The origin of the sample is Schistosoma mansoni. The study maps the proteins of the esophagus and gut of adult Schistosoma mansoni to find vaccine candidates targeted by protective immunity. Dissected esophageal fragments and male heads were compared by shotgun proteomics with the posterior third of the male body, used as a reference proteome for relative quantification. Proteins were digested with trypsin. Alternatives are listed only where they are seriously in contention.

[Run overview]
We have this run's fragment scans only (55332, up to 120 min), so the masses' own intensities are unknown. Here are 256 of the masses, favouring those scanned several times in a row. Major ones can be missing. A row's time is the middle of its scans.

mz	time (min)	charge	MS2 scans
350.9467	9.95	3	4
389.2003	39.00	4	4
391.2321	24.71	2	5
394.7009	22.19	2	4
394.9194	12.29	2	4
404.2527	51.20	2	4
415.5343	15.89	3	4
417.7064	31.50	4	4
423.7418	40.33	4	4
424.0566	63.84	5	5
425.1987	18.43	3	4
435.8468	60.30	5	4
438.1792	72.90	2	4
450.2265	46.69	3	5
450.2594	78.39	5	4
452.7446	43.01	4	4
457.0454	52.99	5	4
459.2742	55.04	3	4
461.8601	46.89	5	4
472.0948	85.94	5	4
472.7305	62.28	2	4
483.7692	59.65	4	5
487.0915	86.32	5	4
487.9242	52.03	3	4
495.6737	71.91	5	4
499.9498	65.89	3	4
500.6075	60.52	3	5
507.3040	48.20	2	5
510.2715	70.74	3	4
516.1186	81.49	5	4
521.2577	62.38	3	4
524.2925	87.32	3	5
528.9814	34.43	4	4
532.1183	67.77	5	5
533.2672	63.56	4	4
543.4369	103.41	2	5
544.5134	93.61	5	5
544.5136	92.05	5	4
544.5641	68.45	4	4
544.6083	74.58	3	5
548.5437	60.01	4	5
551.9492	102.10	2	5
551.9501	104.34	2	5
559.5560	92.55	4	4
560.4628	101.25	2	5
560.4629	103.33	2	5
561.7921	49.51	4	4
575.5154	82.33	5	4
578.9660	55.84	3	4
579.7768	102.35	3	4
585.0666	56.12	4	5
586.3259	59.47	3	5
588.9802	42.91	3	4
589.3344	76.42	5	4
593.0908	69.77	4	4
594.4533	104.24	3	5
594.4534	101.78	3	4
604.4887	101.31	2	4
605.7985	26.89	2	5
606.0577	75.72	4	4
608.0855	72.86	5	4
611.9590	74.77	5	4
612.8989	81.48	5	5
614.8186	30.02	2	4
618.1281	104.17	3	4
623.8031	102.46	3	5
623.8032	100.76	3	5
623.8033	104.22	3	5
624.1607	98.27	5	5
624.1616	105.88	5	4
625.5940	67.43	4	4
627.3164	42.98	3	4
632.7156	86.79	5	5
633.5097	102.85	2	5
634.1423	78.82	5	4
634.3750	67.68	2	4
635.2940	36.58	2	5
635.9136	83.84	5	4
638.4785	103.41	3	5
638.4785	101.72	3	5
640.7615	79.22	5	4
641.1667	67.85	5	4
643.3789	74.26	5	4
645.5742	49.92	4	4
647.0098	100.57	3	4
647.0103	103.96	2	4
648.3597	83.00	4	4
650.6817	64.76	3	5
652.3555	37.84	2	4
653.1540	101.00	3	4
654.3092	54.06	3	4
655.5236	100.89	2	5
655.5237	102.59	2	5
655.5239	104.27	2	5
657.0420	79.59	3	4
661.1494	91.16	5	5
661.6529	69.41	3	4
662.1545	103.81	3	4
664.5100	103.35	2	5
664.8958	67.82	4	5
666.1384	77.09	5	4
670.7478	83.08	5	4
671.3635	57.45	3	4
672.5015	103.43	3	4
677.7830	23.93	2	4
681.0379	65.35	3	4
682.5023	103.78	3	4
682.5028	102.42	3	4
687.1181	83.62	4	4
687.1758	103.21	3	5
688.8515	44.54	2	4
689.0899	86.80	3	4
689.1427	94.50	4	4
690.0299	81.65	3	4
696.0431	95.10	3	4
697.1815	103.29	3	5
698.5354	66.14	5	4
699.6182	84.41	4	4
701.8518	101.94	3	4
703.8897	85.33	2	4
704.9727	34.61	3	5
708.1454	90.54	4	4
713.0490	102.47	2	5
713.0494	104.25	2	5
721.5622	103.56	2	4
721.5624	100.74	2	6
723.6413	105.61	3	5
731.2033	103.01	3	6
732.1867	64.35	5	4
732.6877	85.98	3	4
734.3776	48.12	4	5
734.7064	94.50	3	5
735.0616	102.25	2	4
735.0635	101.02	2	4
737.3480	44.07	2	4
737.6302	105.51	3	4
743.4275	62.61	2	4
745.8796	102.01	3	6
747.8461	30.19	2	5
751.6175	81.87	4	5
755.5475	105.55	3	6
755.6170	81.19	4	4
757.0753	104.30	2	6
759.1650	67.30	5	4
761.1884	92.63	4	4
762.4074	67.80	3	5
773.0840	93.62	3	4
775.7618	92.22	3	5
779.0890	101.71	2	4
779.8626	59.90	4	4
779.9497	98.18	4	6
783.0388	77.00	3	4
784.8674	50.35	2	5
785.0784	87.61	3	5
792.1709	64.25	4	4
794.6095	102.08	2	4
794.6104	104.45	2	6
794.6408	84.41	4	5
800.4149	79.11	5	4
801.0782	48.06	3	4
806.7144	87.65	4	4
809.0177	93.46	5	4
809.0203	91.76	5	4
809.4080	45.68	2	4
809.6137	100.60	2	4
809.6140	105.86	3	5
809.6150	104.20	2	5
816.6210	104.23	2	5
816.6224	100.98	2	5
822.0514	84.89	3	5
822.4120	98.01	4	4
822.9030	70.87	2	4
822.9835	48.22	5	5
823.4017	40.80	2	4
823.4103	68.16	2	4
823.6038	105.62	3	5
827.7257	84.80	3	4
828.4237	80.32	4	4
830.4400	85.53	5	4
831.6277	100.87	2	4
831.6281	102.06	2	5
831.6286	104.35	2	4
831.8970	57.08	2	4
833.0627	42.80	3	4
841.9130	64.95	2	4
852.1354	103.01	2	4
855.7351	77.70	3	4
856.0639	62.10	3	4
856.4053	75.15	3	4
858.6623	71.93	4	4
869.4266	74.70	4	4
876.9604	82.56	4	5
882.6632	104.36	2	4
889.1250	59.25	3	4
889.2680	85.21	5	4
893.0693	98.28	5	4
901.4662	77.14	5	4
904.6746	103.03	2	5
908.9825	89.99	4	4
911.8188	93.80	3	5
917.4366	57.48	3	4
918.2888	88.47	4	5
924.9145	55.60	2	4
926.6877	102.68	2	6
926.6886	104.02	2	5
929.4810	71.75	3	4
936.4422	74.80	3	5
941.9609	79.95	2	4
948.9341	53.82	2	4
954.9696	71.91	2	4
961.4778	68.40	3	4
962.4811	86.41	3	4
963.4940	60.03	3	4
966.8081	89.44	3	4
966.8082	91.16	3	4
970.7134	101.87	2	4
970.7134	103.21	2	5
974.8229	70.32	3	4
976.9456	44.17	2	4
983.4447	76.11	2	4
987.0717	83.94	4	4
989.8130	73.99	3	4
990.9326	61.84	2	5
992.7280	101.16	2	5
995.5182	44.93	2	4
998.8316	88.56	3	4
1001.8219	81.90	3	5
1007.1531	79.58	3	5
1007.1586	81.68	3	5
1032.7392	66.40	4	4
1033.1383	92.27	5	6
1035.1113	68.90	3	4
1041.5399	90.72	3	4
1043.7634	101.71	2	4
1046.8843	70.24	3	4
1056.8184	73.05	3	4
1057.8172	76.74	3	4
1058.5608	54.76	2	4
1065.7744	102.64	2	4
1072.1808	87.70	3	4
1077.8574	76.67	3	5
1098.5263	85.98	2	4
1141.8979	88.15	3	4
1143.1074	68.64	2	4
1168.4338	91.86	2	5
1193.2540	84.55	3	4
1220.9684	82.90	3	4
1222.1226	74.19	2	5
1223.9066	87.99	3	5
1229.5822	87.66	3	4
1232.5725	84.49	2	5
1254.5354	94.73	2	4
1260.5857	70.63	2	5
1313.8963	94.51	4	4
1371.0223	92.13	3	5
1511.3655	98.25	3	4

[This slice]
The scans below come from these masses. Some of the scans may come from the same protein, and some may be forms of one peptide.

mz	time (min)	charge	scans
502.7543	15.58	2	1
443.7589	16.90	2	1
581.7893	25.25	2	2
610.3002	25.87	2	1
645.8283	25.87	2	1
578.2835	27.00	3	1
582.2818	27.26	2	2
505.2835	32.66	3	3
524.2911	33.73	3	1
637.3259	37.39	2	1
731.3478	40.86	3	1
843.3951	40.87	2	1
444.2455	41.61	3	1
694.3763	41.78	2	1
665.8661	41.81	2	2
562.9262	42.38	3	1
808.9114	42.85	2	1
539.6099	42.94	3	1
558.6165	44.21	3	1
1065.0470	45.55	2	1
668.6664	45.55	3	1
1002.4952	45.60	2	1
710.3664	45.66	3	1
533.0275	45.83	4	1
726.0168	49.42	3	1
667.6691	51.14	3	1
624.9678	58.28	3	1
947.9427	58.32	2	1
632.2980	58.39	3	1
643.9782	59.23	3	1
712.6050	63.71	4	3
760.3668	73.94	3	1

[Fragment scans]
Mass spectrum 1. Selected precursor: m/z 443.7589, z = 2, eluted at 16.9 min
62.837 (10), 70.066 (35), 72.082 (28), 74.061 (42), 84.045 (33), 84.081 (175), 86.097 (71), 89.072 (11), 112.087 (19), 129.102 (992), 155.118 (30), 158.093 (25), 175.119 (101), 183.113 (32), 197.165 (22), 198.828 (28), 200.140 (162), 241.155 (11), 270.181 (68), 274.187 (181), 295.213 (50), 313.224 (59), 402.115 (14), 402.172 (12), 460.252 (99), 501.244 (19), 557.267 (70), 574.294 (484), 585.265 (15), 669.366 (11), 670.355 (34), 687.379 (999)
Top hit: AKLNGEVR (secure)
Fragment matches: immonium V (72.082), immonium E-H2O (84.045), immonium K-NH3 (84.081), immonium L/I (86.097), immonium R-NH3 (112.087), y(1)-NH3 (158.093), y(1) (175.119), b(2)-NH3 (183.113), b(2) (200.140), y(2) (274.187), b(3)-H2O (295.213), b(3) (313.224), y(4) (460.252), y(5)-NH3 (557.267), y(5) (574.294), y(6)-H2O (669.366), y(6)-NH3 (670.355), y(6) (687.379)

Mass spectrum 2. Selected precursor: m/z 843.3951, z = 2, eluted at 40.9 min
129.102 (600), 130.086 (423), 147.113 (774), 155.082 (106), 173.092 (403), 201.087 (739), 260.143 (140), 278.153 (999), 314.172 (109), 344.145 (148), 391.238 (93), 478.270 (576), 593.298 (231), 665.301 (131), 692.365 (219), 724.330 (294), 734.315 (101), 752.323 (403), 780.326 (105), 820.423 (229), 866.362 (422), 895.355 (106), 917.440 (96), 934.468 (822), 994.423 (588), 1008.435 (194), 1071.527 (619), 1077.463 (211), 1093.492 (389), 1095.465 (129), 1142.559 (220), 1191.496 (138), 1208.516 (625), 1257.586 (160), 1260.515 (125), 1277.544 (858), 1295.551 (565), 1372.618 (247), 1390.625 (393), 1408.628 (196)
Top hit: AELDDAHNQVDSIMK (secure)
Fragment matches: y(1)-H2O (129.102), y(1)-NH3 (130.086), y(1) (147.113), a(2) (173.092), b(2) (201.087), y(2)-H2O (260.143), y(2) (278.153), b(3) (314.172), internal LDD (344.145), y(3) (391.238), y(4) (478.270), y(5) (593.298), y(6) (692.365), a(7) (724.330), b(7)-H2O (734.315), b(7) (752.323), y(7) (820.423), b(8) (866.362), y(8)-NH3 (917.440), y(8) (934.468), b(9) (994.423), y(9) (1071.527), b(10) (1093.492), y(10) (1142.559), b(11)-NH3 (1191.496), b(11) (1208.516), y(11) (1257.586), b(12)-H2O (1277.544), b(12) (1295.551), y(12) (1372.618), b(13)-H2O (1390.625), b(13) (1408.628)

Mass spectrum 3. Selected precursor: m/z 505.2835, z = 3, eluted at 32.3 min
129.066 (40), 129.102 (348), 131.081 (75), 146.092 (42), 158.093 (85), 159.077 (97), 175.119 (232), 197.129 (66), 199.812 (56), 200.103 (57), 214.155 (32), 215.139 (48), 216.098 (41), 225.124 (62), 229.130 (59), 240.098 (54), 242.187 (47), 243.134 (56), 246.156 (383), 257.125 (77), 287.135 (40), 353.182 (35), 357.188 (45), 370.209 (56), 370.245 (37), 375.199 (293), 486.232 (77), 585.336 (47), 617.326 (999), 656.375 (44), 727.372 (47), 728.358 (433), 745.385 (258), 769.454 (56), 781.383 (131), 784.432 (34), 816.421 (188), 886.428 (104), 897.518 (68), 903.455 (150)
Top hit: IKQQLSAQLEEAR (secure)
Fragment matches: internal SA-CO (131.081), y(1)-NH3 (158.093), internal SA (159.077), y(1) (175.119), internal AQ (200.103), internal LE-CO (215.139), internal LE-H2O (225.124), y(2)-NH3 (229.130), b(2) (242.187), internal LE (243.134), y(2) (246.156), internal QQ (257.125), internal SAQ (287.135), y(3)-H2O (357.188), internal QQL (370.209), b(3) (370.245), y(3) (375.199), y(4)-H2O (486.232), y(5) (617.326), y(6)-H2O (727.372), y(6)-NH3 (728.358), y(6) (745.385), b(7) (769.454), y(7) (816.421), y(8)-NH3 (886.428), b(8) (897.518), y(8) (903.455)

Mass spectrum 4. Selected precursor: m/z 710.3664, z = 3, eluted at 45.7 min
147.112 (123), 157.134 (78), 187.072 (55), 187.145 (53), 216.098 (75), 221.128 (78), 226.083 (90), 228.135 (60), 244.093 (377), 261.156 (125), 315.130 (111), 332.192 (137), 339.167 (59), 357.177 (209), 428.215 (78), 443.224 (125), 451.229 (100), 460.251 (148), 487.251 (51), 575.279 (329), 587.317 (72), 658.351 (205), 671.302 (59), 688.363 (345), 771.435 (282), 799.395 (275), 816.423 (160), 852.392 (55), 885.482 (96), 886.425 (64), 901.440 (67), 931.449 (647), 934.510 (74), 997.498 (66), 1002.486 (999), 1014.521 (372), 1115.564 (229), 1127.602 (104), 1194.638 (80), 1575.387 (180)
Top hit: KKQSDAINELADQLDQANK (secure)
Fragment matches: y(1) (147.112), internal DA (187.072), internal QS (216.098), internal NE-H2O (226.083), b(4)-NH3++ (228.135), internal NE (244.093), y(2) (261.156), internal ADQ (315.130), y(3) (332.192), internal INE-H2O (339.167), internal INE (357.177), internal AINE (428.215), y(4)-NH3 (443.224), y(4) (460.251), y(5) (575.279), b(5) (587.317), b(6) (658.351), y(6) (688.363), b(7) (771.435), y(7)-NH3 (799.395), y(7) (816.423), b(8) (885.482), y(8) (931.449), b(9)-NH3 (997.498), y(9) (1002.486), b(9) (1014.521), y(10) (1115.564), b(10) (1127.602)

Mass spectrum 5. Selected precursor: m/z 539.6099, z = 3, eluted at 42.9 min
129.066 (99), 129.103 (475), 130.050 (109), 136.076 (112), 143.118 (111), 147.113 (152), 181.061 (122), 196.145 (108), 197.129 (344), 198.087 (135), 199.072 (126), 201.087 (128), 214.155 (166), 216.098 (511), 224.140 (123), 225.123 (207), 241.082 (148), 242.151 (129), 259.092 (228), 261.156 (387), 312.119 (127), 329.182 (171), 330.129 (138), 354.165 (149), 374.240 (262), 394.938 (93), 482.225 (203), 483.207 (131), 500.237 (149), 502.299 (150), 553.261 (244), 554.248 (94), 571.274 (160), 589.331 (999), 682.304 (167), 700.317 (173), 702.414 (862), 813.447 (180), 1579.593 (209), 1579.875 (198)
Top hit: QLEEAESQLSQLNK (secure)
Fragment matches: y(1)-H2O (129.103), y(1) (147.113), internal SQ-H2O (198.087), internal EA (201.087), a(2) (214.155), internal SQ (216.098), b(2)-H2O (224.140), b(2)-NH3 (225.123), internal EE-H2O (241.082), b(2) (242.151), internal EE (259.092), y(2) (261.156), internal EEA-H2O (312.119), internal SQL (329.182), internal EEA (330.129), b(3)-NH3 (354.165), y(3) (374.240), b(4)-H2O (482.225), b(4)-NH3 (483.207), b(4) (500.237), y(4) (502.299), b(5)-H2O (553.261), b(5)-NH3 (554.248), b(5) (571.274), y(5) (589.331), b(6)-H2O (682.304), b(6) (700.317), y(6) (702.414), y(7)-NH3 (813.447)

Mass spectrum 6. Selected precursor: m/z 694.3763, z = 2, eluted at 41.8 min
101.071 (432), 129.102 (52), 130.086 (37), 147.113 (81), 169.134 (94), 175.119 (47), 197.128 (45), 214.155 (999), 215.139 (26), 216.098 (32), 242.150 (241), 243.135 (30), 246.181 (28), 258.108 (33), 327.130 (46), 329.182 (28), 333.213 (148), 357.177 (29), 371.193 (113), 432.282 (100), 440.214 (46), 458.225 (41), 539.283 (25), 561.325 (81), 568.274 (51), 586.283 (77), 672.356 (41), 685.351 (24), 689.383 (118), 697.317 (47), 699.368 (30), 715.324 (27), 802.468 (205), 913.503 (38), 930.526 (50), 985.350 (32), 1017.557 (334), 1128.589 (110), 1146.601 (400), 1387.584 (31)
Top hit: [+57.0215]-ALESQLQEVSVK (favoured)
Fragment matches: a(1) (101.071), y(1)-H2O (129.102), y(1)-NH3 (130.086), y(1) (147.113), a(2) (214.155), internal LE-CO (215.139), internal SQ (216.098), b(2) (242.150), internal LE (243.135), y(2) (246.181), internal QE (258.108), internal SQL (329.182), y(3) (333.213), internal QEV (357.177), b(3) (371.193), y(4) (432.282), b(4)-H2O (440.214), b(4) (458.225), y(5) (561.325), b(5)-H2O (568.274), b(5) (586.283), y(6)-NH3 (672.356), y(6) (689.383), b(6) (699.368), y(7) (802.468), y(8)-NH3 (913.503), y(8) (930.526), y(9) (1017.557), y(10)-H2O (1128.589), y(10) (1146.601)

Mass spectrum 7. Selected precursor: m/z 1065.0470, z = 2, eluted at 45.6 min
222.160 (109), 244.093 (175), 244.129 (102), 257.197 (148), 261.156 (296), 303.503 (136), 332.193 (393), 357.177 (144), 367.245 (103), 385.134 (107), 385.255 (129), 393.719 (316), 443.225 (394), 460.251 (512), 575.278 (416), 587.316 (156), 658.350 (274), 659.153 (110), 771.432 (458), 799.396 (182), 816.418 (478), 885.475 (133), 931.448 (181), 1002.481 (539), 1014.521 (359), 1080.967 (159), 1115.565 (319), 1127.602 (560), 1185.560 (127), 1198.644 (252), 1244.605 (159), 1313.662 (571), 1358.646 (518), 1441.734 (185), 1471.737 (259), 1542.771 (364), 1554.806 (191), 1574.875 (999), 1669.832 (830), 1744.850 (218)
The same neutral mass as scan 4, at another charge and at about the same time. Recurring here: that scan's y(2), y(3), y(4), y(5), y(7), y(8), y(9) and y(10).
Top hit: KKQSDAINELADQLDQANK (secure)
Fragment matches: internal NE (244.093), y(2)-NH3 (244.129), b(2) (257.197), y(2) (261.156), y(3) (332.193), internal INE (357.177), b(3)-H2O (367.245), b(3) (385.255), y(4)-NH3 (443.225), y(4) (460.251), y(5) (575.278), b(5) (587.316), b(6) (658.350), b(7) (771.432), y(7)-NH3 (799.396), y(7) (816.418), b(8) (885.475), y(8) (931.448), y(9) (1002.481), b(9) (1014.521), y(10) (1115.565), b(10) (1127.602), b(11) (1198.644), y(11) (1244.605), b(12) (1313.662), y(12) (1358.646), b(13) (1441.734), y(13) (1471.737), y(14) (1542.771), b(14) (1554.806), b(15) (1669.832), y(16) (1744.850)

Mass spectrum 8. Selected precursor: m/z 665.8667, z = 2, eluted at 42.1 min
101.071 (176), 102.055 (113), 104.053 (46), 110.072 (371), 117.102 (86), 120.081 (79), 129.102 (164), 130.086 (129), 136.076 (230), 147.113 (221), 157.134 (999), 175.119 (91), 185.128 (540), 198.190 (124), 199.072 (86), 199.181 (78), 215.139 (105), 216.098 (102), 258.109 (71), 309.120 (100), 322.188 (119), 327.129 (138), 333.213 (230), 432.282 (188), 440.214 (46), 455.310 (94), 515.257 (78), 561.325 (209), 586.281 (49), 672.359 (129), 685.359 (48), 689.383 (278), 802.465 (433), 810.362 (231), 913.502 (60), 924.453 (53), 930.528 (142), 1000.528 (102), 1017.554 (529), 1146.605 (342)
Top hit: ALESQLQEVSVK (secure)
Fragment matches: immonium Q (101.071), immonium E (102.055), y(1)-H2O (129.102), y(1)-NH3 (130.086), y(1) (147.113), a(2) (157.134), b(2) (185.128), internal SQ (216.098), internal QE (258.109), y(3) (333.213), y(4) (432.282), y(5) (561.325), y(6)-NH3 (672.359), y(6) (689.383), y(7) (802.465), y(8)-NH3 (913.502), y(8) (930.528), y(9)-NH3 (1000.528), y(9) (1017.554), y(10) (1146.605)

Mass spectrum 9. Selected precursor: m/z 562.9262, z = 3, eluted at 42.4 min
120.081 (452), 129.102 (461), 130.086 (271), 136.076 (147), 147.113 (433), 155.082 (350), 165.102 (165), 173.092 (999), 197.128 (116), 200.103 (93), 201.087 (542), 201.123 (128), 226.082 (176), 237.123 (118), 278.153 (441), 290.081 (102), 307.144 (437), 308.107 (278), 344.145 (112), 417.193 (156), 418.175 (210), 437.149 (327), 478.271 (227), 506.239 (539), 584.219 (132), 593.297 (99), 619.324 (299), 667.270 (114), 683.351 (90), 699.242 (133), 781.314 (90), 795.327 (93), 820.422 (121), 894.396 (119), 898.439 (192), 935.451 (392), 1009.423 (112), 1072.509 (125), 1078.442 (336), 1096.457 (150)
Against scan 2, this peptide measures about 0.98 Da heavier. The peaks in common include that scan's b(2), y(1), y(2), y(4), y(5) and y(7). Shifted by that mass: that scan's y(8) to 935.451, y(9) to 1072.509.
Top hit: AELDDAHN[+0.9840]QVDSIMK (probable)
Fragment matches: y(1)-H2O (129.102), y(1)-NH3 (130.086), y(1) (147.113), a(2) (173.092), b(2) (201.087), y(2) (278.153), internal LDD (344.145), y(4) (478.271), y(5) (593.297), y(7) (820.422), y(8) (935.451), y(9) (1072.509)

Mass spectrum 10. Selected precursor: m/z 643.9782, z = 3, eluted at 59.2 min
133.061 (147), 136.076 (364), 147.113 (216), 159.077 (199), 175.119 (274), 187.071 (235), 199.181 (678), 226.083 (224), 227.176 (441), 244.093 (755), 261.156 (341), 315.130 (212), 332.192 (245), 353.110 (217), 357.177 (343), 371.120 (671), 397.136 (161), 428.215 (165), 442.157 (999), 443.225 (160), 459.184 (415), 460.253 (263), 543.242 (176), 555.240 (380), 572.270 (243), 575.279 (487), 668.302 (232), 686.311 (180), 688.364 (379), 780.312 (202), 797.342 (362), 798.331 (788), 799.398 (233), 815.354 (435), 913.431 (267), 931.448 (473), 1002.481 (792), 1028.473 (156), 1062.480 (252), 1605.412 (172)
Relative to scan 4, this peptide measures about 199.16 Da lighter. Recurring here: scan 4's y(1), y(2), y(3), y(4), y(5), y(6), y(8) and y(9). Moved by the same mass: that scan's b(6) to 459.184 (b(4) here), b(7) to 572.270 (b(5) here), b(8) to 686.311 (b(6) here), b(9) to 815.354 (b(7) here).
Top hit: [+57.0215]-QSDAINELADQLDQANK (uncertain)
Fragment matches: y(1) (147.113), internal DA-CO (159.077), internal DA (187.071), internal NE-H2O (226.083), internal NE (244.093), y(2) (261.156), internal ADQ (315.130), y(3) (332.192), internal INE (357.177), b(3)-NH3 (371.120), internal AINE (428.215), b(4)-NH3 (442.157), y(4)-NH3 (443.225), b(4) (459.184), y(4) (460.253), b(5)-NH3 (555.240), b(5) (572.270), y(5) (575.279), b(6)-H2O (668.302), b(6) (686.311), y(6) (688.364), b(7)-H2O (797.342), b(7)-NH3 (798.331), y(7)-NH3 (799.398), b(7) (815.354), y(8)-H2O (913.431), y(8) (931.448), y(9) (1002.481)

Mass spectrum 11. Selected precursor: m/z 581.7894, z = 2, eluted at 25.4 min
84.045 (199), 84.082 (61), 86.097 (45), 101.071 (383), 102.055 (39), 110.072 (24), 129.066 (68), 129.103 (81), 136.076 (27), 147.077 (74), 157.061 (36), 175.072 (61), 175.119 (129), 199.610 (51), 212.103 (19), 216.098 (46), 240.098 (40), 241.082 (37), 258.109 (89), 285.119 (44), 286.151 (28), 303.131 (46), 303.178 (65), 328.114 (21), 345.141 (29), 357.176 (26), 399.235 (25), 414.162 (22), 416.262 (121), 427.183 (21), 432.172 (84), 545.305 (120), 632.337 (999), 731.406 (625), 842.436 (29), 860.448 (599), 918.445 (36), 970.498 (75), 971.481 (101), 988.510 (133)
Top hit: SSQEVSELQR (secure)
Fragment matches: immonium E-H2O (84.045), immonium L/I (86.097), immonium Q (101.071), immonium E (102.055), a(2) (147.077), b(2)-H2O (157.061), b(2) (175.072), y(1) (175.119), internal SQ (216.098), internal QE-H2O (240.098), internal QE (258.109), b(3)-H2O (285.119), y(2)-NH3 (286.151), b(3) (303.131), y(2) (303.178), internal SQE (345.141), internal QEV (357.176), y(3)-NH3 (399.235), b(4)-H2O (414.162), y(3) (416.262), b(4) (432.172), y(4) (545.305), y(5) (632.337), y(6) (731.406), y(7)-H2O (842.436), y(7) (860.448), y(8)-H2O (970.498), y(8)-NH3 (971.481), y(8) (988.510)

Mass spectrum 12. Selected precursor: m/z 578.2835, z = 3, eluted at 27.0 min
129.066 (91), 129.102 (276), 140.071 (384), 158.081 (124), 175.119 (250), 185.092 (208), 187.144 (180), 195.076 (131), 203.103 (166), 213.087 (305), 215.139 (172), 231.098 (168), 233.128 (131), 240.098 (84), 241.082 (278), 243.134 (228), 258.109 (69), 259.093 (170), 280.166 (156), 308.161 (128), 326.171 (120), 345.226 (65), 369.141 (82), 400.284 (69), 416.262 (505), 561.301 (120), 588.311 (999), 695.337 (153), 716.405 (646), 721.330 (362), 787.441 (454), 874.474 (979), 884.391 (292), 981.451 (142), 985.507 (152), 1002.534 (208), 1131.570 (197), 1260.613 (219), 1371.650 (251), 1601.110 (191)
Top hit: ETLEEEQSAKGDLQR (secure)
Fragment matches: y(1) (175.119), internal TL-CO (187.144), a(2) (203.103), b(2)-H2O (213.087), internal TL (215.139), b(2) (231.098), internal EQ-H2O (240.098), internal EE-H2O (241.082), internal LE (243.134), internal EQ (258.109), internal EE (259.093), b(3)-H2O (326.171), y(3) (416.262), y(5) (588.311), y(12)++ (695.337), y(6) (716.405), y(7) (787.441), y(8) (874.474), y(9)-NH3 (985.507), y(9) (1002.534), y(10) (1131.570), y(11) (1260.613), y(12)-H2O (1371.650)
Another precursor seems to contribute: SSPYC[+57.0215]TDVAR (2+), giving y(3) (345.226), y(5) (561.301), y(6) (721.330), y(7) (884.391), y(8) (981.451)

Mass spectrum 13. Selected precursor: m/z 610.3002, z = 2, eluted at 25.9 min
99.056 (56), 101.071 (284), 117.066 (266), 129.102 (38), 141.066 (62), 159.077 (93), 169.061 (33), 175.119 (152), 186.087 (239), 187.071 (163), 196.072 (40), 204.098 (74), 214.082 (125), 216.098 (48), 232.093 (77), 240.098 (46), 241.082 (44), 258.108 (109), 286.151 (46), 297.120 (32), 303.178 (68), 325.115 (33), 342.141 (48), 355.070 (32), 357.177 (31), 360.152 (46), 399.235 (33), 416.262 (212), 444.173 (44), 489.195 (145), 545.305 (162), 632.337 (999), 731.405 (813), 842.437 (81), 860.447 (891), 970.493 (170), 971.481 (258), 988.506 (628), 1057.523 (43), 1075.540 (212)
Relative to scan 11, the neutral mass is about 57.02 Da heavier. Recurring here: scan 11's y(1), y(2), y(3), y(4), y(5), y(6), y(7) and y(8). Moved by the same mass: that scan's b(2) to 232.093, b(3) to 360.152, b(4) to 489.195.
Top hit: [+57.0215]-SSQEVSELQR (probable)
Fragment matches: immonium Q (101.071), a(1) (117.066), y(1) (175.119), a(2) (204.098), b(2)-H2O (214.082), internal SQ (216.098), b(2) (232.093), internal QE-H2O (240.098), internal QE (258.108), y(2)-NH3 (286.151), y(2) (303.178), b(3)-H2O (342.141), internal QEV (357.177), b(3) (360.152), y(3)-NH3 (399.235), y(3) (416.262), b(4) (489.195), y(4) (545.305), y(5) (632.337), y(6) (731.405), y(7)-H2O (842.437), y(7) (860.447), y(8)-H2O (970.493), y(8)-NH3 (971.481), y(8) (988.506), y(9)-H2O (1057.523), y(9) (1075.540)

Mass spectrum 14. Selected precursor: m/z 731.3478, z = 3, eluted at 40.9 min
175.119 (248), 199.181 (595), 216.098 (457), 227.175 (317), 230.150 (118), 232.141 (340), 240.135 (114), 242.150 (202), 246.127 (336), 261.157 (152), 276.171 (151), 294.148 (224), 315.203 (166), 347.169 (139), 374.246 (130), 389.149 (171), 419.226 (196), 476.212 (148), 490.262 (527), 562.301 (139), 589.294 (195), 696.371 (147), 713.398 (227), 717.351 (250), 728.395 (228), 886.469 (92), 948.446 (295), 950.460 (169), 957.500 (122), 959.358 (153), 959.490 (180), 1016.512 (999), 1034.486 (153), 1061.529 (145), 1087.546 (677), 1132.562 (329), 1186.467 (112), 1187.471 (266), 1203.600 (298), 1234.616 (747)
Top hit: SQFKAELDDAHNQVDSIM[+15.9949]K (probable)
Fragment matches: b(2) (216.098), y(2)-CH4SO (230.150), y(2) (294.148), b(5) (562.301), y(8)-CH4SO (886.469), y(8) (950.460), b(9) (1034.486)

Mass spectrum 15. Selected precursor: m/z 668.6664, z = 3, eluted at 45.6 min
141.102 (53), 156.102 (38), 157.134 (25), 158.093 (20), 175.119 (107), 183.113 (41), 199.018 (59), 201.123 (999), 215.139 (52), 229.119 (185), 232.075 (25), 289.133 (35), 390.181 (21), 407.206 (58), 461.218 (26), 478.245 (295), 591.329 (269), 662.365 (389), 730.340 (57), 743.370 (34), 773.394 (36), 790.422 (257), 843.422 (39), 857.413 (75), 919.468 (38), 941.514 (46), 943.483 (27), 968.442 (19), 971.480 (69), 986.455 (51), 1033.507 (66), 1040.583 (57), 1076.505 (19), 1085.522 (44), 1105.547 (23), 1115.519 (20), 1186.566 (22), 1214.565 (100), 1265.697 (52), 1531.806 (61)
Top hit: DLEDTRLQNEQAIATMR (secure)
Fragment matches: y(1)-NH3 (158.093), y(1) (175.119), a(2) (201.123), b(2) (229.119), y(2)-NH3 (289.133), y(3)-NH3 (390.181), y(3) (407.206), y(4)-NH3 (461.218), y(4) (478.245), y(5) (591.329), y(6) (662.365), b(6) (730.340), y(7)-NH3 (773.394), y(7) (790.422), b(7) (843.422), y(8) (919.468), a(8) (943.483), b(8) (971.480), y(9) (1033.507), b(9) (1085.522), a(10) (1186.566), b(10) (1214.565), y(13) (1531.806)

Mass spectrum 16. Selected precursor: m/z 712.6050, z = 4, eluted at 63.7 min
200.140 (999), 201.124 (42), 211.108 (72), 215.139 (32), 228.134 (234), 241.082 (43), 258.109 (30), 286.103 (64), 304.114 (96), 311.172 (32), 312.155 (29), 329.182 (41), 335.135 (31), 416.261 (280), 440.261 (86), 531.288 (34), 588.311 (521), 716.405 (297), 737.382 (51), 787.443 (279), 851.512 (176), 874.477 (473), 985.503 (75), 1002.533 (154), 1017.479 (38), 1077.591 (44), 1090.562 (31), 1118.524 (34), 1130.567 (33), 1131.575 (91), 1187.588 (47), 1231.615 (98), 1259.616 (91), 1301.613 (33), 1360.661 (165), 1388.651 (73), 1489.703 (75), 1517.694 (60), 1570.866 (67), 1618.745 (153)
Relative to scan 12, the neutral mass is about 1114.56 Da heavier. The peaks in common include scan 12's y(3), y(5), y(6), y(7), y(8), y(9) and y(10).
Top hit: NLTSDLDSLRETLEEEQSAKGDLQR (probable)
Fragment matches: a(2) (200.140), internal SL (201.124), b(2)-NH3 (211.108), internal LT (215.139), b(2) (228.134), internal EQ (258.109), internal TSD-H2O (286.103), internal TSD (304.114), b(3)-H2O (311.172), b(3)-NH3 (312.155), b(3) (329.182), y(3) (416.261), y(4) (531.288), y(5) (588.311), y(6) (716.405), y(7) (787.443), y(8) (874.477), y(9)-NH3 (985.503), y(9) (1002.533), y(10) (1131.575)

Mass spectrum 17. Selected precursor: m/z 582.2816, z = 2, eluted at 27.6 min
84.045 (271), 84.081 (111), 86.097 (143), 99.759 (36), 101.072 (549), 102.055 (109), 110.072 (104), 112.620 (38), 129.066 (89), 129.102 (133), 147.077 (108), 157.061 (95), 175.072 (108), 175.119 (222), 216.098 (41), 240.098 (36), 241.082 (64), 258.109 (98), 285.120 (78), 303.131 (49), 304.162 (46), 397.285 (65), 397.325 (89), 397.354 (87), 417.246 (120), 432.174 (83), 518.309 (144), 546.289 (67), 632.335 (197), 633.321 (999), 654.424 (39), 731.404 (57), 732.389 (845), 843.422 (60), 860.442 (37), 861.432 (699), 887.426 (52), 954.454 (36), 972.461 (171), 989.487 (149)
Relative to scan 11, the neutral mass is about 0.98 Da heavier. Shared peaks include that scan's b(2), b(3), b(4) and y(1). Moved by the same mass: scan 11's y(2) to 304.162, y(3) to 417.246, y(4) to 546.289, y(5) to 633.321, y(6) to 732.389.
Top hit: SSQEVSELQ[+0.9840]R (secure)
Fragment matches: immonium E-H2O (84.045), immonium L/I (86.097), immonium Q (101.072), immonium E (102.055), a(2) (147.077), b(2)-H2O (157.061), b(2) (175.072), y(1) (175.119), internal SQ (216.098), internal QE-H2O (240.098), internal QE (258.109), b(3)-H2O (285.120), b(3) (303.131), y(2) (304.162), y(3) (417.246), b(4) (432.174), y(4) (546.289), y(5) (633.321), y(6) (732.389), y(7)-H2O (843.422), y(7) (861.432), y(8)-NH3 (972.461), y(8) (989.487)

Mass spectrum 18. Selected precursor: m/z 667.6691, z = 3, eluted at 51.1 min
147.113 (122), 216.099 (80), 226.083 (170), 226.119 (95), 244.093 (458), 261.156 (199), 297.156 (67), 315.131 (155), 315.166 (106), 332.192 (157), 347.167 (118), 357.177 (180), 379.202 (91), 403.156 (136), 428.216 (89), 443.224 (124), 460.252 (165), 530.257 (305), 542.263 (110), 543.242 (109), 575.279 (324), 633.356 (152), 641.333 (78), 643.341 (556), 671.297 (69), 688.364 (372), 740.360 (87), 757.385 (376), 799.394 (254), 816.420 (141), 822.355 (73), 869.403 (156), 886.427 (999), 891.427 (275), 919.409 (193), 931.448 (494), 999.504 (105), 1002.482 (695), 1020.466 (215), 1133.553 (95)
Against scan 4, the neutral mass is about 128.09 Da lighter. The peaks in common include scan 4's y(2), y(3), y(4), y(5), y(6), y(7), y(8) and y(9). Moved by the same mass: scan 4's b(6) to 530.257 (b(5) here), b(7) to 643.341 (b(6) here), b(8) to 757.385 (b(7) here), b(9) to 886.427 (b(8) here), b(10) to 999.504 (b(9) here).
Top hit: KQSDAINELADQLDQANK (secure)
Fragment matches: y(1) (147.113), internal QS (216.099), internal NE-H2O (226.083), internal NE (244.093), y(2) (261.156), internal ADQ (315.131), y(3)-NH3 (315.166), y(3) (332.192), internal INE (357.177), internal AINE (428.216), y(4)-NH3 (443.224), y(4) (460.252), b(5) (530.257), y(5) (575.279), b(6) (643.341), y(6) (688.364), b(7)-NH3 (740.360), b(7) (757.385), y(7)-NH3 (799.394), y(7) (816.420), b(8)-NH3 (869.403), b(8) (886.427), y(8) (931.448), b(9) (999.504), y(9) (1002.482)
Another precursor seems to contribute: NSLESYVYTMK (2+), giving y(3) (379.202), y(4) (542.263), y(5) (641.333), y(7) (891.427), y(8) (1020.466), y(9) (1133.553)

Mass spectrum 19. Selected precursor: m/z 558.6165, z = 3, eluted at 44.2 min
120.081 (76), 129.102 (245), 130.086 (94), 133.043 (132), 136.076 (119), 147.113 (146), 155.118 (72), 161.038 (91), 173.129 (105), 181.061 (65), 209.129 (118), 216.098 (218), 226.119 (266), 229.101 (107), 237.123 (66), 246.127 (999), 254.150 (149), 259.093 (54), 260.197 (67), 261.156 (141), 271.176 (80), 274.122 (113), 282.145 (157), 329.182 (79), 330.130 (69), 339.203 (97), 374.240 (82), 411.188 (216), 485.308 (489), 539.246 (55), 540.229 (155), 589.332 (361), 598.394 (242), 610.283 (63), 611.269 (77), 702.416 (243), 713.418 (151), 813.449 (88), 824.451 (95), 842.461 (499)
Top hit: unknown

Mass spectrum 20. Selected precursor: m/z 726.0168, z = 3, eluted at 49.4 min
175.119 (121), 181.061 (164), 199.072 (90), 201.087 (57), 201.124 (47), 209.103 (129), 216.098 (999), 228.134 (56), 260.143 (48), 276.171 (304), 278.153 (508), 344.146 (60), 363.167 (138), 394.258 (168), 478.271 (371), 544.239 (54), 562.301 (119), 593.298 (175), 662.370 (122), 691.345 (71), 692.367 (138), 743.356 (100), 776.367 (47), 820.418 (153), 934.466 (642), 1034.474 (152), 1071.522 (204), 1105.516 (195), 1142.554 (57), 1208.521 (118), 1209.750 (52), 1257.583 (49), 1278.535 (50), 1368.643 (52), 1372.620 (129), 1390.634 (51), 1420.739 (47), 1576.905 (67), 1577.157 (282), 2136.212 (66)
Compared with scan 14, the neutral mass is about 15.99 Da lighter. The peaks in common include that scan's b(2), b(5) and b(9). Moved by the same mass: that scan's y(2) to 278.153, y(8) to 934.466.
Top hit: SQFKAELDDAHNQVDSIMK (secure)
Fragment matches: b(2)-NH3 (199.072), internal AE (201.087), internal SI (201.124), internal AH (209.103), b(2) (216.098), internal QV (228.134), y(2)-H2O (260.143), internal FK (276.171), y(2) (278.153), internal LDD (344.146), b(3) (363.167), y(4) (478.271), b(5) (562.301), y(5) (593.298), b(6) (691.345), y(6) (692.367), y(13)++ (743.356), y(7) (820.418), y(8) (934.466), b(9) (1034.474), y(9) (1071.522), b(10) (1105.516), y(10) (1142.554), y(11) (1257.583), y(12) (1372.620)

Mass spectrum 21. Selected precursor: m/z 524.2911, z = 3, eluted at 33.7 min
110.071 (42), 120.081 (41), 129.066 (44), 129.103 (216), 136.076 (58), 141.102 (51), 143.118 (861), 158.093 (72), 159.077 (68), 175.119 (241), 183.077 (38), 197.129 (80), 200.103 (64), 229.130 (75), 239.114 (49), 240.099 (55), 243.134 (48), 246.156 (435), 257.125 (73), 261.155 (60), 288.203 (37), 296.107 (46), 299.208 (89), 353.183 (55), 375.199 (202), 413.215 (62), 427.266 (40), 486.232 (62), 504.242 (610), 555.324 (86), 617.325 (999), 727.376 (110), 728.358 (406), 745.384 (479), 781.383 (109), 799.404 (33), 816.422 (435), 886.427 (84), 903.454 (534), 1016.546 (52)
Against scan 3, this peptide measures about 57.02 Da heavier. The peaks in common include scan 3's y(1), y(2), y(3), y(5), y(6), y(7) and y(8). Shifted by that mass: that scan's b(2) to 299.208, b(3) to 427.266.
Top hit: [+57.0215]-IKQQLSAQLEEAR (favoured)
Fragment matches: b(2)-H2O++ (141.102), a(1) (143.118), y(1)-NH3 (158.093), internal SA (159.077), y(1) (175.119), internal AQ (200.103), y(2)-NH3 (229.130), internal LE (243.134), y(2) (246.156), internal QQ (257.125), b(2) (299.208), y(3) (375.199), b(3) (427.266), y(4)-H2O (486.232), y(4) (504.242), b(4) (555.324), y(5) (617.325), y(6)-H2O (727.376), y(6)-NH3 (728.358), y(6) (745.384), y(7) (816.422), y(8)-NH3 (886.427), y(8) (903.454), y(9) (1016.546)

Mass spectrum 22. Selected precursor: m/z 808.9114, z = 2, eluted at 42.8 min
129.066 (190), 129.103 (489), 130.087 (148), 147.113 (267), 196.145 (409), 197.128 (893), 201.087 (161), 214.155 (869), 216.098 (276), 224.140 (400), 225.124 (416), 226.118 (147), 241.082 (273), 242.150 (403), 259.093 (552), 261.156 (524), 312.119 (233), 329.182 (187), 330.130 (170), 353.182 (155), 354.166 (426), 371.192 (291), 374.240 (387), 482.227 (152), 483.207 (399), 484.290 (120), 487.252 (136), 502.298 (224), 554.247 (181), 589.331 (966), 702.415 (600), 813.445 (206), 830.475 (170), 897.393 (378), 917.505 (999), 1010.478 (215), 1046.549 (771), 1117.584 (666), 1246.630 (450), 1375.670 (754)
Same neutral mass as scan 5, in a different charge state and at about the same time. Shared peaks include scan 5's b(2), y(1), y(2), y(3), y(4), y(5) and y(6).
Top hit: QLEEAESQLSQLNK (secure)
Fragment matches: y(1)-H2O (129.103), y(1)-NH3 (130.087), y(1) (147.113), internal EA (201.087), a(2) (214.155), internal SQ (216.098), b(2)-H2O (224.140), b(2)-NH3 (225.124), internal EE-H2O (241.082), b(2) (242.150), internal EE (259.093), y(2) (261.156), internal EEA-H2O (312.119), internal SQL (329.182), internal EEA (330.130), b(3)-H2O (353.182), b(3)-NH3 (354.166), b(3) (371.192), y(3) (374.240), b(4)-H2O (482.227), b(4)-NH3 (483.207), y(4)-H2O (484.290), y(4) (502.298), b(5)-NH3 (554.247), y(5) (589.331), y(6) (702.415), y(7)-NH3 (813.445), y(7) (830.475), b(8)-H2O (897.393), y(8) (917.505), b(9)-H2O (1010.478), y(9) (1046.549), y(10) (1117.584), y(11) (1246.630), y(12) (1375.670)

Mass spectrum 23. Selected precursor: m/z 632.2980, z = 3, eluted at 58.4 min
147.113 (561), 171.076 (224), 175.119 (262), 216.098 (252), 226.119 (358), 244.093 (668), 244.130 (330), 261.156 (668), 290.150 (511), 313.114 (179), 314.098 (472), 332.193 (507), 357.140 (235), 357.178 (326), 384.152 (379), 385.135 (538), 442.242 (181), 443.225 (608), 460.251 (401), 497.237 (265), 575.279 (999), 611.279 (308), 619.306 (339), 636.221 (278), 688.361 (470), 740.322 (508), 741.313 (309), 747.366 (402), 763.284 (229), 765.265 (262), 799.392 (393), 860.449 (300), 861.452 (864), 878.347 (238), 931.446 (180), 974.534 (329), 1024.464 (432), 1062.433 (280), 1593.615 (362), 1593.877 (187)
Relative to scan 18, the neutral mass is about 106.11 Da lighter. Recurring here: scan 18's y(1), y(2), y(3), y(4), y(5) and y(6).
Top hit: QSDAINELADQLDQANK and a sodium ion in place of a proton (+21.982 Da), position not fixed by the fragments (probable)
Fragment matches: y(1) (147.113), b(2) (216.098), internal NE (244.093), y(2)-NH3 (244.130), y(2) (261.156), b(3)-H2O (313.114), b(3)-NH3 (314.098), y(3) (332.193), internal INE (357.178), b(4)-H2O (384.152), b(4)-NH3 (385.135), y(4)-H2O (442.242), y(4)-NH3 (443.225), y(4) (460.251), b(5)-H2O (497.237), y(5) (575.279), b(6)-H2O (611.279), y(6) (688.361), b(7)-H2O (740.322), b(7)-NH3 (741.313), y(13)++ (747.366), y(7)-NH3 (799.392), y(9) (1024.464), b(10)-NH3 (1062.433)

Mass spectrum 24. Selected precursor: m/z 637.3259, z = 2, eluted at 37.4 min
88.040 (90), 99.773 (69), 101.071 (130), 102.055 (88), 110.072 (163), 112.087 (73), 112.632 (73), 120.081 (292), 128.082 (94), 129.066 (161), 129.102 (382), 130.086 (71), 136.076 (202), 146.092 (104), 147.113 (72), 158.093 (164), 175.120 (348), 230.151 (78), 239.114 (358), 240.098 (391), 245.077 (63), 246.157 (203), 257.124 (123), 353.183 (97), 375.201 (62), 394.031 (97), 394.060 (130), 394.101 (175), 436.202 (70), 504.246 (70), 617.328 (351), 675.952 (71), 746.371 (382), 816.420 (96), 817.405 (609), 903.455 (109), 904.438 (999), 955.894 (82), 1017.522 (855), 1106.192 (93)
Against scan 3, this peptide measures about 240.19 Da lighter. Shared peaks include scan 3's y(1), y(2), y(3) and y(5).
Top hit: QQLSAQ[+0.9840]LEEAR (secure)
Fragment matches: a(1) (101.071), immonium E (102.055), immonium R-NH3 (112.087), y(1)-NH3 (158.093), y(1) (175.120), b(2)-H2O (239.114), b(2)-NH3 (240.098), y(2) (246.157), b(2) (257.124), b(3)-NH3 (353.183), y(3) (375.201), y(4) (504.246), y(5) (617.328), y(6) (746.371), y(7) (817.405), y(8) (904.438), y(9) (1017.522)

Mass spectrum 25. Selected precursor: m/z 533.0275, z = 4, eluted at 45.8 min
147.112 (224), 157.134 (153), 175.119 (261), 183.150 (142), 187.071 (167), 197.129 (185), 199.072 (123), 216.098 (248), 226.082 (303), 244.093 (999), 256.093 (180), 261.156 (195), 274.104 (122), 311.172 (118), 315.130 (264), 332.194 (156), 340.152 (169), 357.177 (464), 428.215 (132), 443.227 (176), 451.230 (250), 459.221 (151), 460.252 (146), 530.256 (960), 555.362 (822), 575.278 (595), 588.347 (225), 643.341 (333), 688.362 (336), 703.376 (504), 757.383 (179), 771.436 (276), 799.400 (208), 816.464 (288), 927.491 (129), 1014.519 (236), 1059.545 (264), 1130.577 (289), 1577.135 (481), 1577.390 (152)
Same neutral mass and time as scan 4, whose b(7), b(9), y(2), y(3), y(4), y(5) and y(6) are here too. So this is probably the same peptide, though this scan can't settle it alone.
Top hit: unassigned

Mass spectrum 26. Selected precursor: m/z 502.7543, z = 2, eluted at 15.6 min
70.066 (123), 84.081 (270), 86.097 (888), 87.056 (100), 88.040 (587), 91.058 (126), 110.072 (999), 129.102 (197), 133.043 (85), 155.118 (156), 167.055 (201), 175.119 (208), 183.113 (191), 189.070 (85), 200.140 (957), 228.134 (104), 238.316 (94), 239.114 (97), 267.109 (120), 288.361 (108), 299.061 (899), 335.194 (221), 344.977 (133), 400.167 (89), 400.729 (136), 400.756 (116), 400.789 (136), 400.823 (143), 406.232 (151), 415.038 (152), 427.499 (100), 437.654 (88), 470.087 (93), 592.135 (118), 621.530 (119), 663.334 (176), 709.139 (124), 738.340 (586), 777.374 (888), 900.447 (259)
Top hit: NLNEQASTK (favoured)
Fragment matches: immonium K-NH3 (84.081), immonium L/I (86.097), a(1) (87.056), y(1)-H2O (129.102), a(2) (200.140), b(2) (228.134), y(3) (335.194), y(4) (406.232), y(6) (663.334), y(7) (777.374)

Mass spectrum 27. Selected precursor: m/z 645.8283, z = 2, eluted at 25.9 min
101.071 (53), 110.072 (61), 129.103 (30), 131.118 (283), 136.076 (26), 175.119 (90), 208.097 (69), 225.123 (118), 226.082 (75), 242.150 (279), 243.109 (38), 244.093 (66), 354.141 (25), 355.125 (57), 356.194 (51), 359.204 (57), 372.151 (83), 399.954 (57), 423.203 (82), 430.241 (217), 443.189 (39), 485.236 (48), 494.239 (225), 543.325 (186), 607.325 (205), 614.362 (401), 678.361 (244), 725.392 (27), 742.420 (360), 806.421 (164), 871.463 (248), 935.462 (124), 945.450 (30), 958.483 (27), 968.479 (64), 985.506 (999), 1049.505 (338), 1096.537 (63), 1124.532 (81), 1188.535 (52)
Top hit: LQNEQAIATM[+15.9949]R (secure)
Fragment matches: immonium Q (101.071), y(1) (175.119), b(2)-NH3 (225.123), b(2) (242.150), internal QNE-H2O (354.141), b(3) (356.194), y(3)-CH4SO (359.204), internal QNE (372.151), y(3) (423.203), y(4)-CH4SO (430.241), internal NEQA (443.189), b(4) (485.236), y(4) (494.239), y(5)-CH4SO (543.325), y(5) (607.325), y(6)-CH4SO (614.362), y(6) (678.361), y(7)-CH4SO (742.420), y(7) (806.421), y(8)-CH4SO (871.463), y(8) (935.462), y(9)-CH4SO (985.506), y(9) (1049.505)

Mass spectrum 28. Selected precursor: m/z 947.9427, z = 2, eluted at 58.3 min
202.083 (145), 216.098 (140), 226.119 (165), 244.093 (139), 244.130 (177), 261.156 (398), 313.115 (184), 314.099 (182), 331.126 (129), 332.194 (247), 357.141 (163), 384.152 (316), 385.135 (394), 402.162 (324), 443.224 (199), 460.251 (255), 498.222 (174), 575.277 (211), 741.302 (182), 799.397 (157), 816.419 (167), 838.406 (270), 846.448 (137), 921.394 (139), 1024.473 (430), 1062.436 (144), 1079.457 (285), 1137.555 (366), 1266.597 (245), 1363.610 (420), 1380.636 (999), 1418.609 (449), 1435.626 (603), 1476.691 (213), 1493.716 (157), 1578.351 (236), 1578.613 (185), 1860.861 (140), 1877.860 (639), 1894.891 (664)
The same neutral mass as scan 23, at another charge and at about the same time. Recurring here: scan 23's b(2), y(2), y(3), y(4), y(5) and y(9).
Top hit: QSDAINELADQLDQANK, carrying a sodium ion in place of a proton (+21.982 Da) at an undetermined site (probable)
Fragment matches: b(2) (216.098), internal NE (244.093), y(2)-NH3 (244.130), y(2) (261.156), b(3)-H2O (313.115), b(3)-NH3 (314.099), b(3) (331.126), y(3) (332.194), b(4)-H2O (384.152), b(4)-NH3 (385.135), b(4) (402.162), y(4)-NH3 (443.224), y(4) (460.251), b(5)-NH3 (498.222), y(5) (575.277), b(7)-NH3 (741.302), y(7)-NH3 (799.397), y(7) (816.419), y(9) (1024.473), b(10)-NH3 (1062.436), b(10) (1079.457), y(10) (1137.555), y(11) (1266.597), y(12)-NH3 (1363.610), y(12) (1380.636), b(13)-NH3 (1418.609), b(13) (1435.626), y(13)-NH3 (1476.691), y(13) (1493.716)

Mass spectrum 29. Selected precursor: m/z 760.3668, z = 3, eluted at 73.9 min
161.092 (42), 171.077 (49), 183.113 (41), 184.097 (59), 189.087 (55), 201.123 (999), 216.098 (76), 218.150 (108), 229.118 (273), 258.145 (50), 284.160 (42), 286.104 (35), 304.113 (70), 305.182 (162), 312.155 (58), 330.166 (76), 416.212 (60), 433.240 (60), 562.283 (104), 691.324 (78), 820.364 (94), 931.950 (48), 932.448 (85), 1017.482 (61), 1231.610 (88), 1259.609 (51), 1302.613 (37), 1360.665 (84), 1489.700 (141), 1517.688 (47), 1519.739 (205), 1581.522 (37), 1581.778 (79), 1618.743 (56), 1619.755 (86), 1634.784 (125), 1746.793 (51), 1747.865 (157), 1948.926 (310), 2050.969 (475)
Top hit: N[+0.9840]LTSDLDSLRETLEEEQSAK (probable)
Fragment matches: internal TS-CO (161.092), internal TS-H2O (171.077), internal TS (189.087), a(2) (201.123), internal QS (216.098), y(2) (218.150), b(2) (229.118), internal TSD-H2O (286.104), internal TSD (304.113), y(3) (305.182), b(3)-H2O (312.155), b(3) (330.166), y(4)-NH3 (416.212), y(4) (433.240), y(5) (562.283), y(6) (691.324), y(7) (820.364), y(16)++ (931.950), y(16)++ isotope (932.448), y(9)-NH3 (1017.482), y(11)-NH3 (1302.613), y(14) (1634.784), y(15) (1747.865), y(18) (2050.969)

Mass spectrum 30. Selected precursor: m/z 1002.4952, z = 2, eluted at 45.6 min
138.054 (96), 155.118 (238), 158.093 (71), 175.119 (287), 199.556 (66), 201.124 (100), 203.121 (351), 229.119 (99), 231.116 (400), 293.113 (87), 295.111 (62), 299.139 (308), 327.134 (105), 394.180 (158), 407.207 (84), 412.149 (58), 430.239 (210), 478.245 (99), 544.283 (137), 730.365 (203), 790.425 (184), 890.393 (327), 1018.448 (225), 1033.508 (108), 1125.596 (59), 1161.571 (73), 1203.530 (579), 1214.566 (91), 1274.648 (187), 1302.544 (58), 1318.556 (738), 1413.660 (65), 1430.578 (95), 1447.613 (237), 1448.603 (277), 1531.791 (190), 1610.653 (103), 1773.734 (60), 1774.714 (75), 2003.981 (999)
The same neutral mass as scan 15, in a different charge state and at about the same time. Shared peaks include that scan's b(2), b(10), y(1), y(3), y(4), y(7), y(9) and y(13).
Top hit: DLEDTRLQNEQAIATMR (secure)
Fragment matches: y(1)-NH3 (158.093), y(1) (175.119), a(2) (201.124), b(2) (229.119), y(3) (407.207), y(4) (478.245), y(7) (790.425), y(9) (1033.508), y(10) (1161.571), b(10) (1214.566), y(11) (1274.648), b(12) (1413.660), y(13) (1531.791), parent (2003.981)

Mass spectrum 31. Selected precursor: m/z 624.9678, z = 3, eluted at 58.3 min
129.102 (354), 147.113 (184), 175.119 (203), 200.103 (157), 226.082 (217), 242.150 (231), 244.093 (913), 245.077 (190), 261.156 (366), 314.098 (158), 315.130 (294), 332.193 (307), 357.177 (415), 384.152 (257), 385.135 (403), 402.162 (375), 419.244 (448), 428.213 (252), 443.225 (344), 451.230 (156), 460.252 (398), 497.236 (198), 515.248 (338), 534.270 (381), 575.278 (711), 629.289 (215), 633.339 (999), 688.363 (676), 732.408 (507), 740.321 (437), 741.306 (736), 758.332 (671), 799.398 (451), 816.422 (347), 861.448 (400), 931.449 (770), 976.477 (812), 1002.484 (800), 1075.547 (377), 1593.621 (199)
Against scan 28, this peptide measures about 21.99 Da lighter. Recurring here: scan 28's b(4), y(2), y(3), y(4), y(5) and y(7). Shifted by that mass: scan 28's y(9) to 1002.484.
Top hit: QSDAINELADQLDQANK (secure)
Fragment matches: y(1)-H2O (129.102), y(1) (147.113), internal QA (200.103), internal NE-H2O (226.082), internal QL (242.150), internal NE (244.093), y(2) (261.156), b(3)-NH3 (314.098), internal ADQ (315.130), y(3) (332.193), internal INE (357.177), b(4)-H2O (384.152), b(4)-NH3 (385.135), b(4) (402.162), internal AINE (428.213), y(4)-NH3 (443.225), y(4) (460.252), b(5)-H2O (497.236), b(5) (515.248), y(5) (575.278), b(6) (629.289), y(6) (688.363), b(7)-H2O (740.321), b(7)-NH3 (741.306), b(7) (758.332), y(7)-NH3 (799.398), y(7) (816.422), y(8) (931.449), y(9) (1002.484)

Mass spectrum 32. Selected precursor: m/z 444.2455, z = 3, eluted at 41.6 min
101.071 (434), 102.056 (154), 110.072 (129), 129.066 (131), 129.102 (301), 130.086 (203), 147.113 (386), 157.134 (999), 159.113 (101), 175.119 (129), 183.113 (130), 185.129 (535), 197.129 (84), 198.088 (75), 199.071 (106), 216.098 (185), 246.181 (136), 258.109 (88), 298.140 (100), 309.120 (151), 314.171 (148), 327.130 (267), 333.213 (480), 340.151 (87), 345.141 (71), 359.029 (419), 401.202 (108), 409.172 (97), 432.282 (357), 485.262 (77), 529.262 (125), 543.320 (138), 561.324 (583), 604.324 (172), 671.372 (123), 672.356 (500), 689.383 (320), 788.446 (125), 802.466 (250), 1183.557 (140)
The same neutral mass as scan 8, at another charge and at about the same time. The peaks in common include that scan's b(2), y(1), y(3), y(4), y(5), y(6) and y(7).
Top hit: ALESQLQEVSVK (secure)
Fragment matches: immonium Q (101.071), immonium E (102.056), y(1)-H2O (129.102), y(1)-NH3 (130.086), y(1) (147.113), a(2) (157.134), b(2) (185.129), internal SQ-H2O (198.088), internal SQ (216.098), y(2) (246.181), internal QE (258.109), b(3) (314.171), internal ESQ-H2O (327.130), y(3) (333.213), internal ESQ (345.141), b(4) (401.202), y(4) (432.282), b(5) (529.262), y(5)-H2O (543.320), y(5) (561.324), y(6)-H2O (671.372), y(6)-NH3 (672.356), y(6) (689.383), y(7) (802.466)

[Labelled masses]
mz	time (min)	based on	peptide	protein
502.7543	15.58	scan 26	NLNEQASTK (uncertain)	Paramyosin (A0A3Q0KIP4), if the peptide is right
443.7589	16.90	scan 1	AKLNGEVR	Paramyosin (A0A3Q0KIP4)
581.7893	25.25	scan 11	SSQEVSELQR	Paramyosin (A0A3Q0KIP4)
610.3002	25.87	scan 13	[+57.0215]-SSQEVSELQR	Paramyosin (A0A3Q0KIP4)
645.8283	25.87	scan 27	LQNEQAIATM[+15.9949]R	Paramyosin (A0A3Q0KIP4)
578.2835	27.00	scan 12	ETLEEEQSAKGDLQR	Paramyosin (A0A3Q0KIP4)
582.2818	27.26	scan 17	SSQEVSELQ[+0.9840]R	Paramyosin (A0A3Q0KIP4)
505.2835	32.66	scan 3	IKQQLSAQLEEAR	Paramyosin (A0A3Q0KIP4)
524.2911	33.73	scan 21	[+57.0215]-IKQQLSAQLEEAR (uncertain)	Paramyosin (A0A3Q0KIP4), if the peptide is right
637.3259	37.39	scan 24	QQLSAQ[+0.9840]LEEAR	Paramyosin (A0A3Q0KIP4)
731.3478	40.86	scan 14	SQFKAELDDAHNQVDSIM[+15.9949]K	Paramyosin (A0A3Q0KIP4)
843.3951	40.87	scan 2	AELDDAHNQVDSIMK	Paramyosin (A0A3Q0KIP4)
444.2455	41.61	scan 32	ALESQLQEVSVK	Paramyosin (A0A3Q0KIP4)
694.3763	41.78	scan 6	[+57.0215]-ALESQLQEVSVK (uncertain)	Paramyosin (A0A3Q0KIP4), if the peptide is right
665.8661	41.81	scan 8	ALESQLQEVSVK	Paramyosin (A0A3Q0KIP4)
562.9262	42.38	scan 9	AELDDAHN[+0.9840]QVDSIMK	Paramyosin (A0A3Q0KIP4)
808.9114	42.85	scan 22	QLEEAESQLSQLNK	Paramyosin (A0A3Q0KIP4)
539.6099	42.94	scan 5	QLEEAESQLSQLNK	Paramyosin (A0A3Q0KIP4)
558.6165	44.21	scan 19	unknown	-
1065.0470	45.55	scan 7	KKQSDAINELADQLDQANK	Paramyosin (A0A3Q0KIP4)
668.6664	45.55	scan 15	DLEDTRLQNEQAIATMR	Paramyosin (A0A3Q0KIP4)
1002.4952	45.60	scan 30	DLEDTRLQNEQAIATMR	Paramyosin (A0A3Q0KIP4)
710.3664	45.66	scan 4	KKQSDAINELADQLDQANK	Paramyosin (A0A3Q0KIP4)
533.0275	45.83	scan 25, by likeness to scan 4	KKQSDAINELADQLDQANK	Paramyosin (A0A3Q0KIP4)
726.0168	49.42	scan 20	SQFKAELDDAHNQVDSIMK	Paramyosin (A0A3Q0KIP4)
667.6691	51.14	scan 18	KQSDAINELADQLDQANK	Paramyosin (A0A3Q0KIP4)
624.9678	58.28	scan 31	QSDAINELADQLDQANK	Paramyosin (A0A3Q0KIP4)
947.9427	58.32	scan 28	QSDAINELADQLDQANK with a sodium ion in place of a proton (+21.982 Da); the site is not settled	Paramyosin (A0A3Q0KIP4)
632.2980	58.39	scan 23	QSDAINELADQLDQANK with a sodium ion in place of a proton (+21.982 Da) (unlocalised)	Paramyosin (A0A3Q0KIP4)
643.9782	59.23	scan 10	[+57.0215]-QSDAINELADQLDQANK (uncertain)	Paramyosin (A0A3Q0KIP4), if the peptide is right
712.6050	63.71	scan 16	NLTSDLDSLRETLEEEQSAKGDLQR	Paramyosin (A0A3Q0KIP4)
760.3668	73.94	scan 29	N[+0.9840]LTSDLDSLRETLEEEQSAK	Paramyosin (A0A3Q0KIP4)

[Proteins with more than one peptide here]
- Scans 1, 2, 3, 4, 5, 7, 8, 9, 11, 12, 13, 14, 15, 16, 17, 18, 20, 22, 23, 24, 27, 28, 29, 30, 31 and 32: 16 peptides of Paramyosin (A0A3Q0KIP4). These scans cover residues 1163-1198, 1208-1226, 1237-1248, 1266-1302 and 1313-1345 of its 1946 residues. Scans 6, 10, 21 and 26 may belong here too.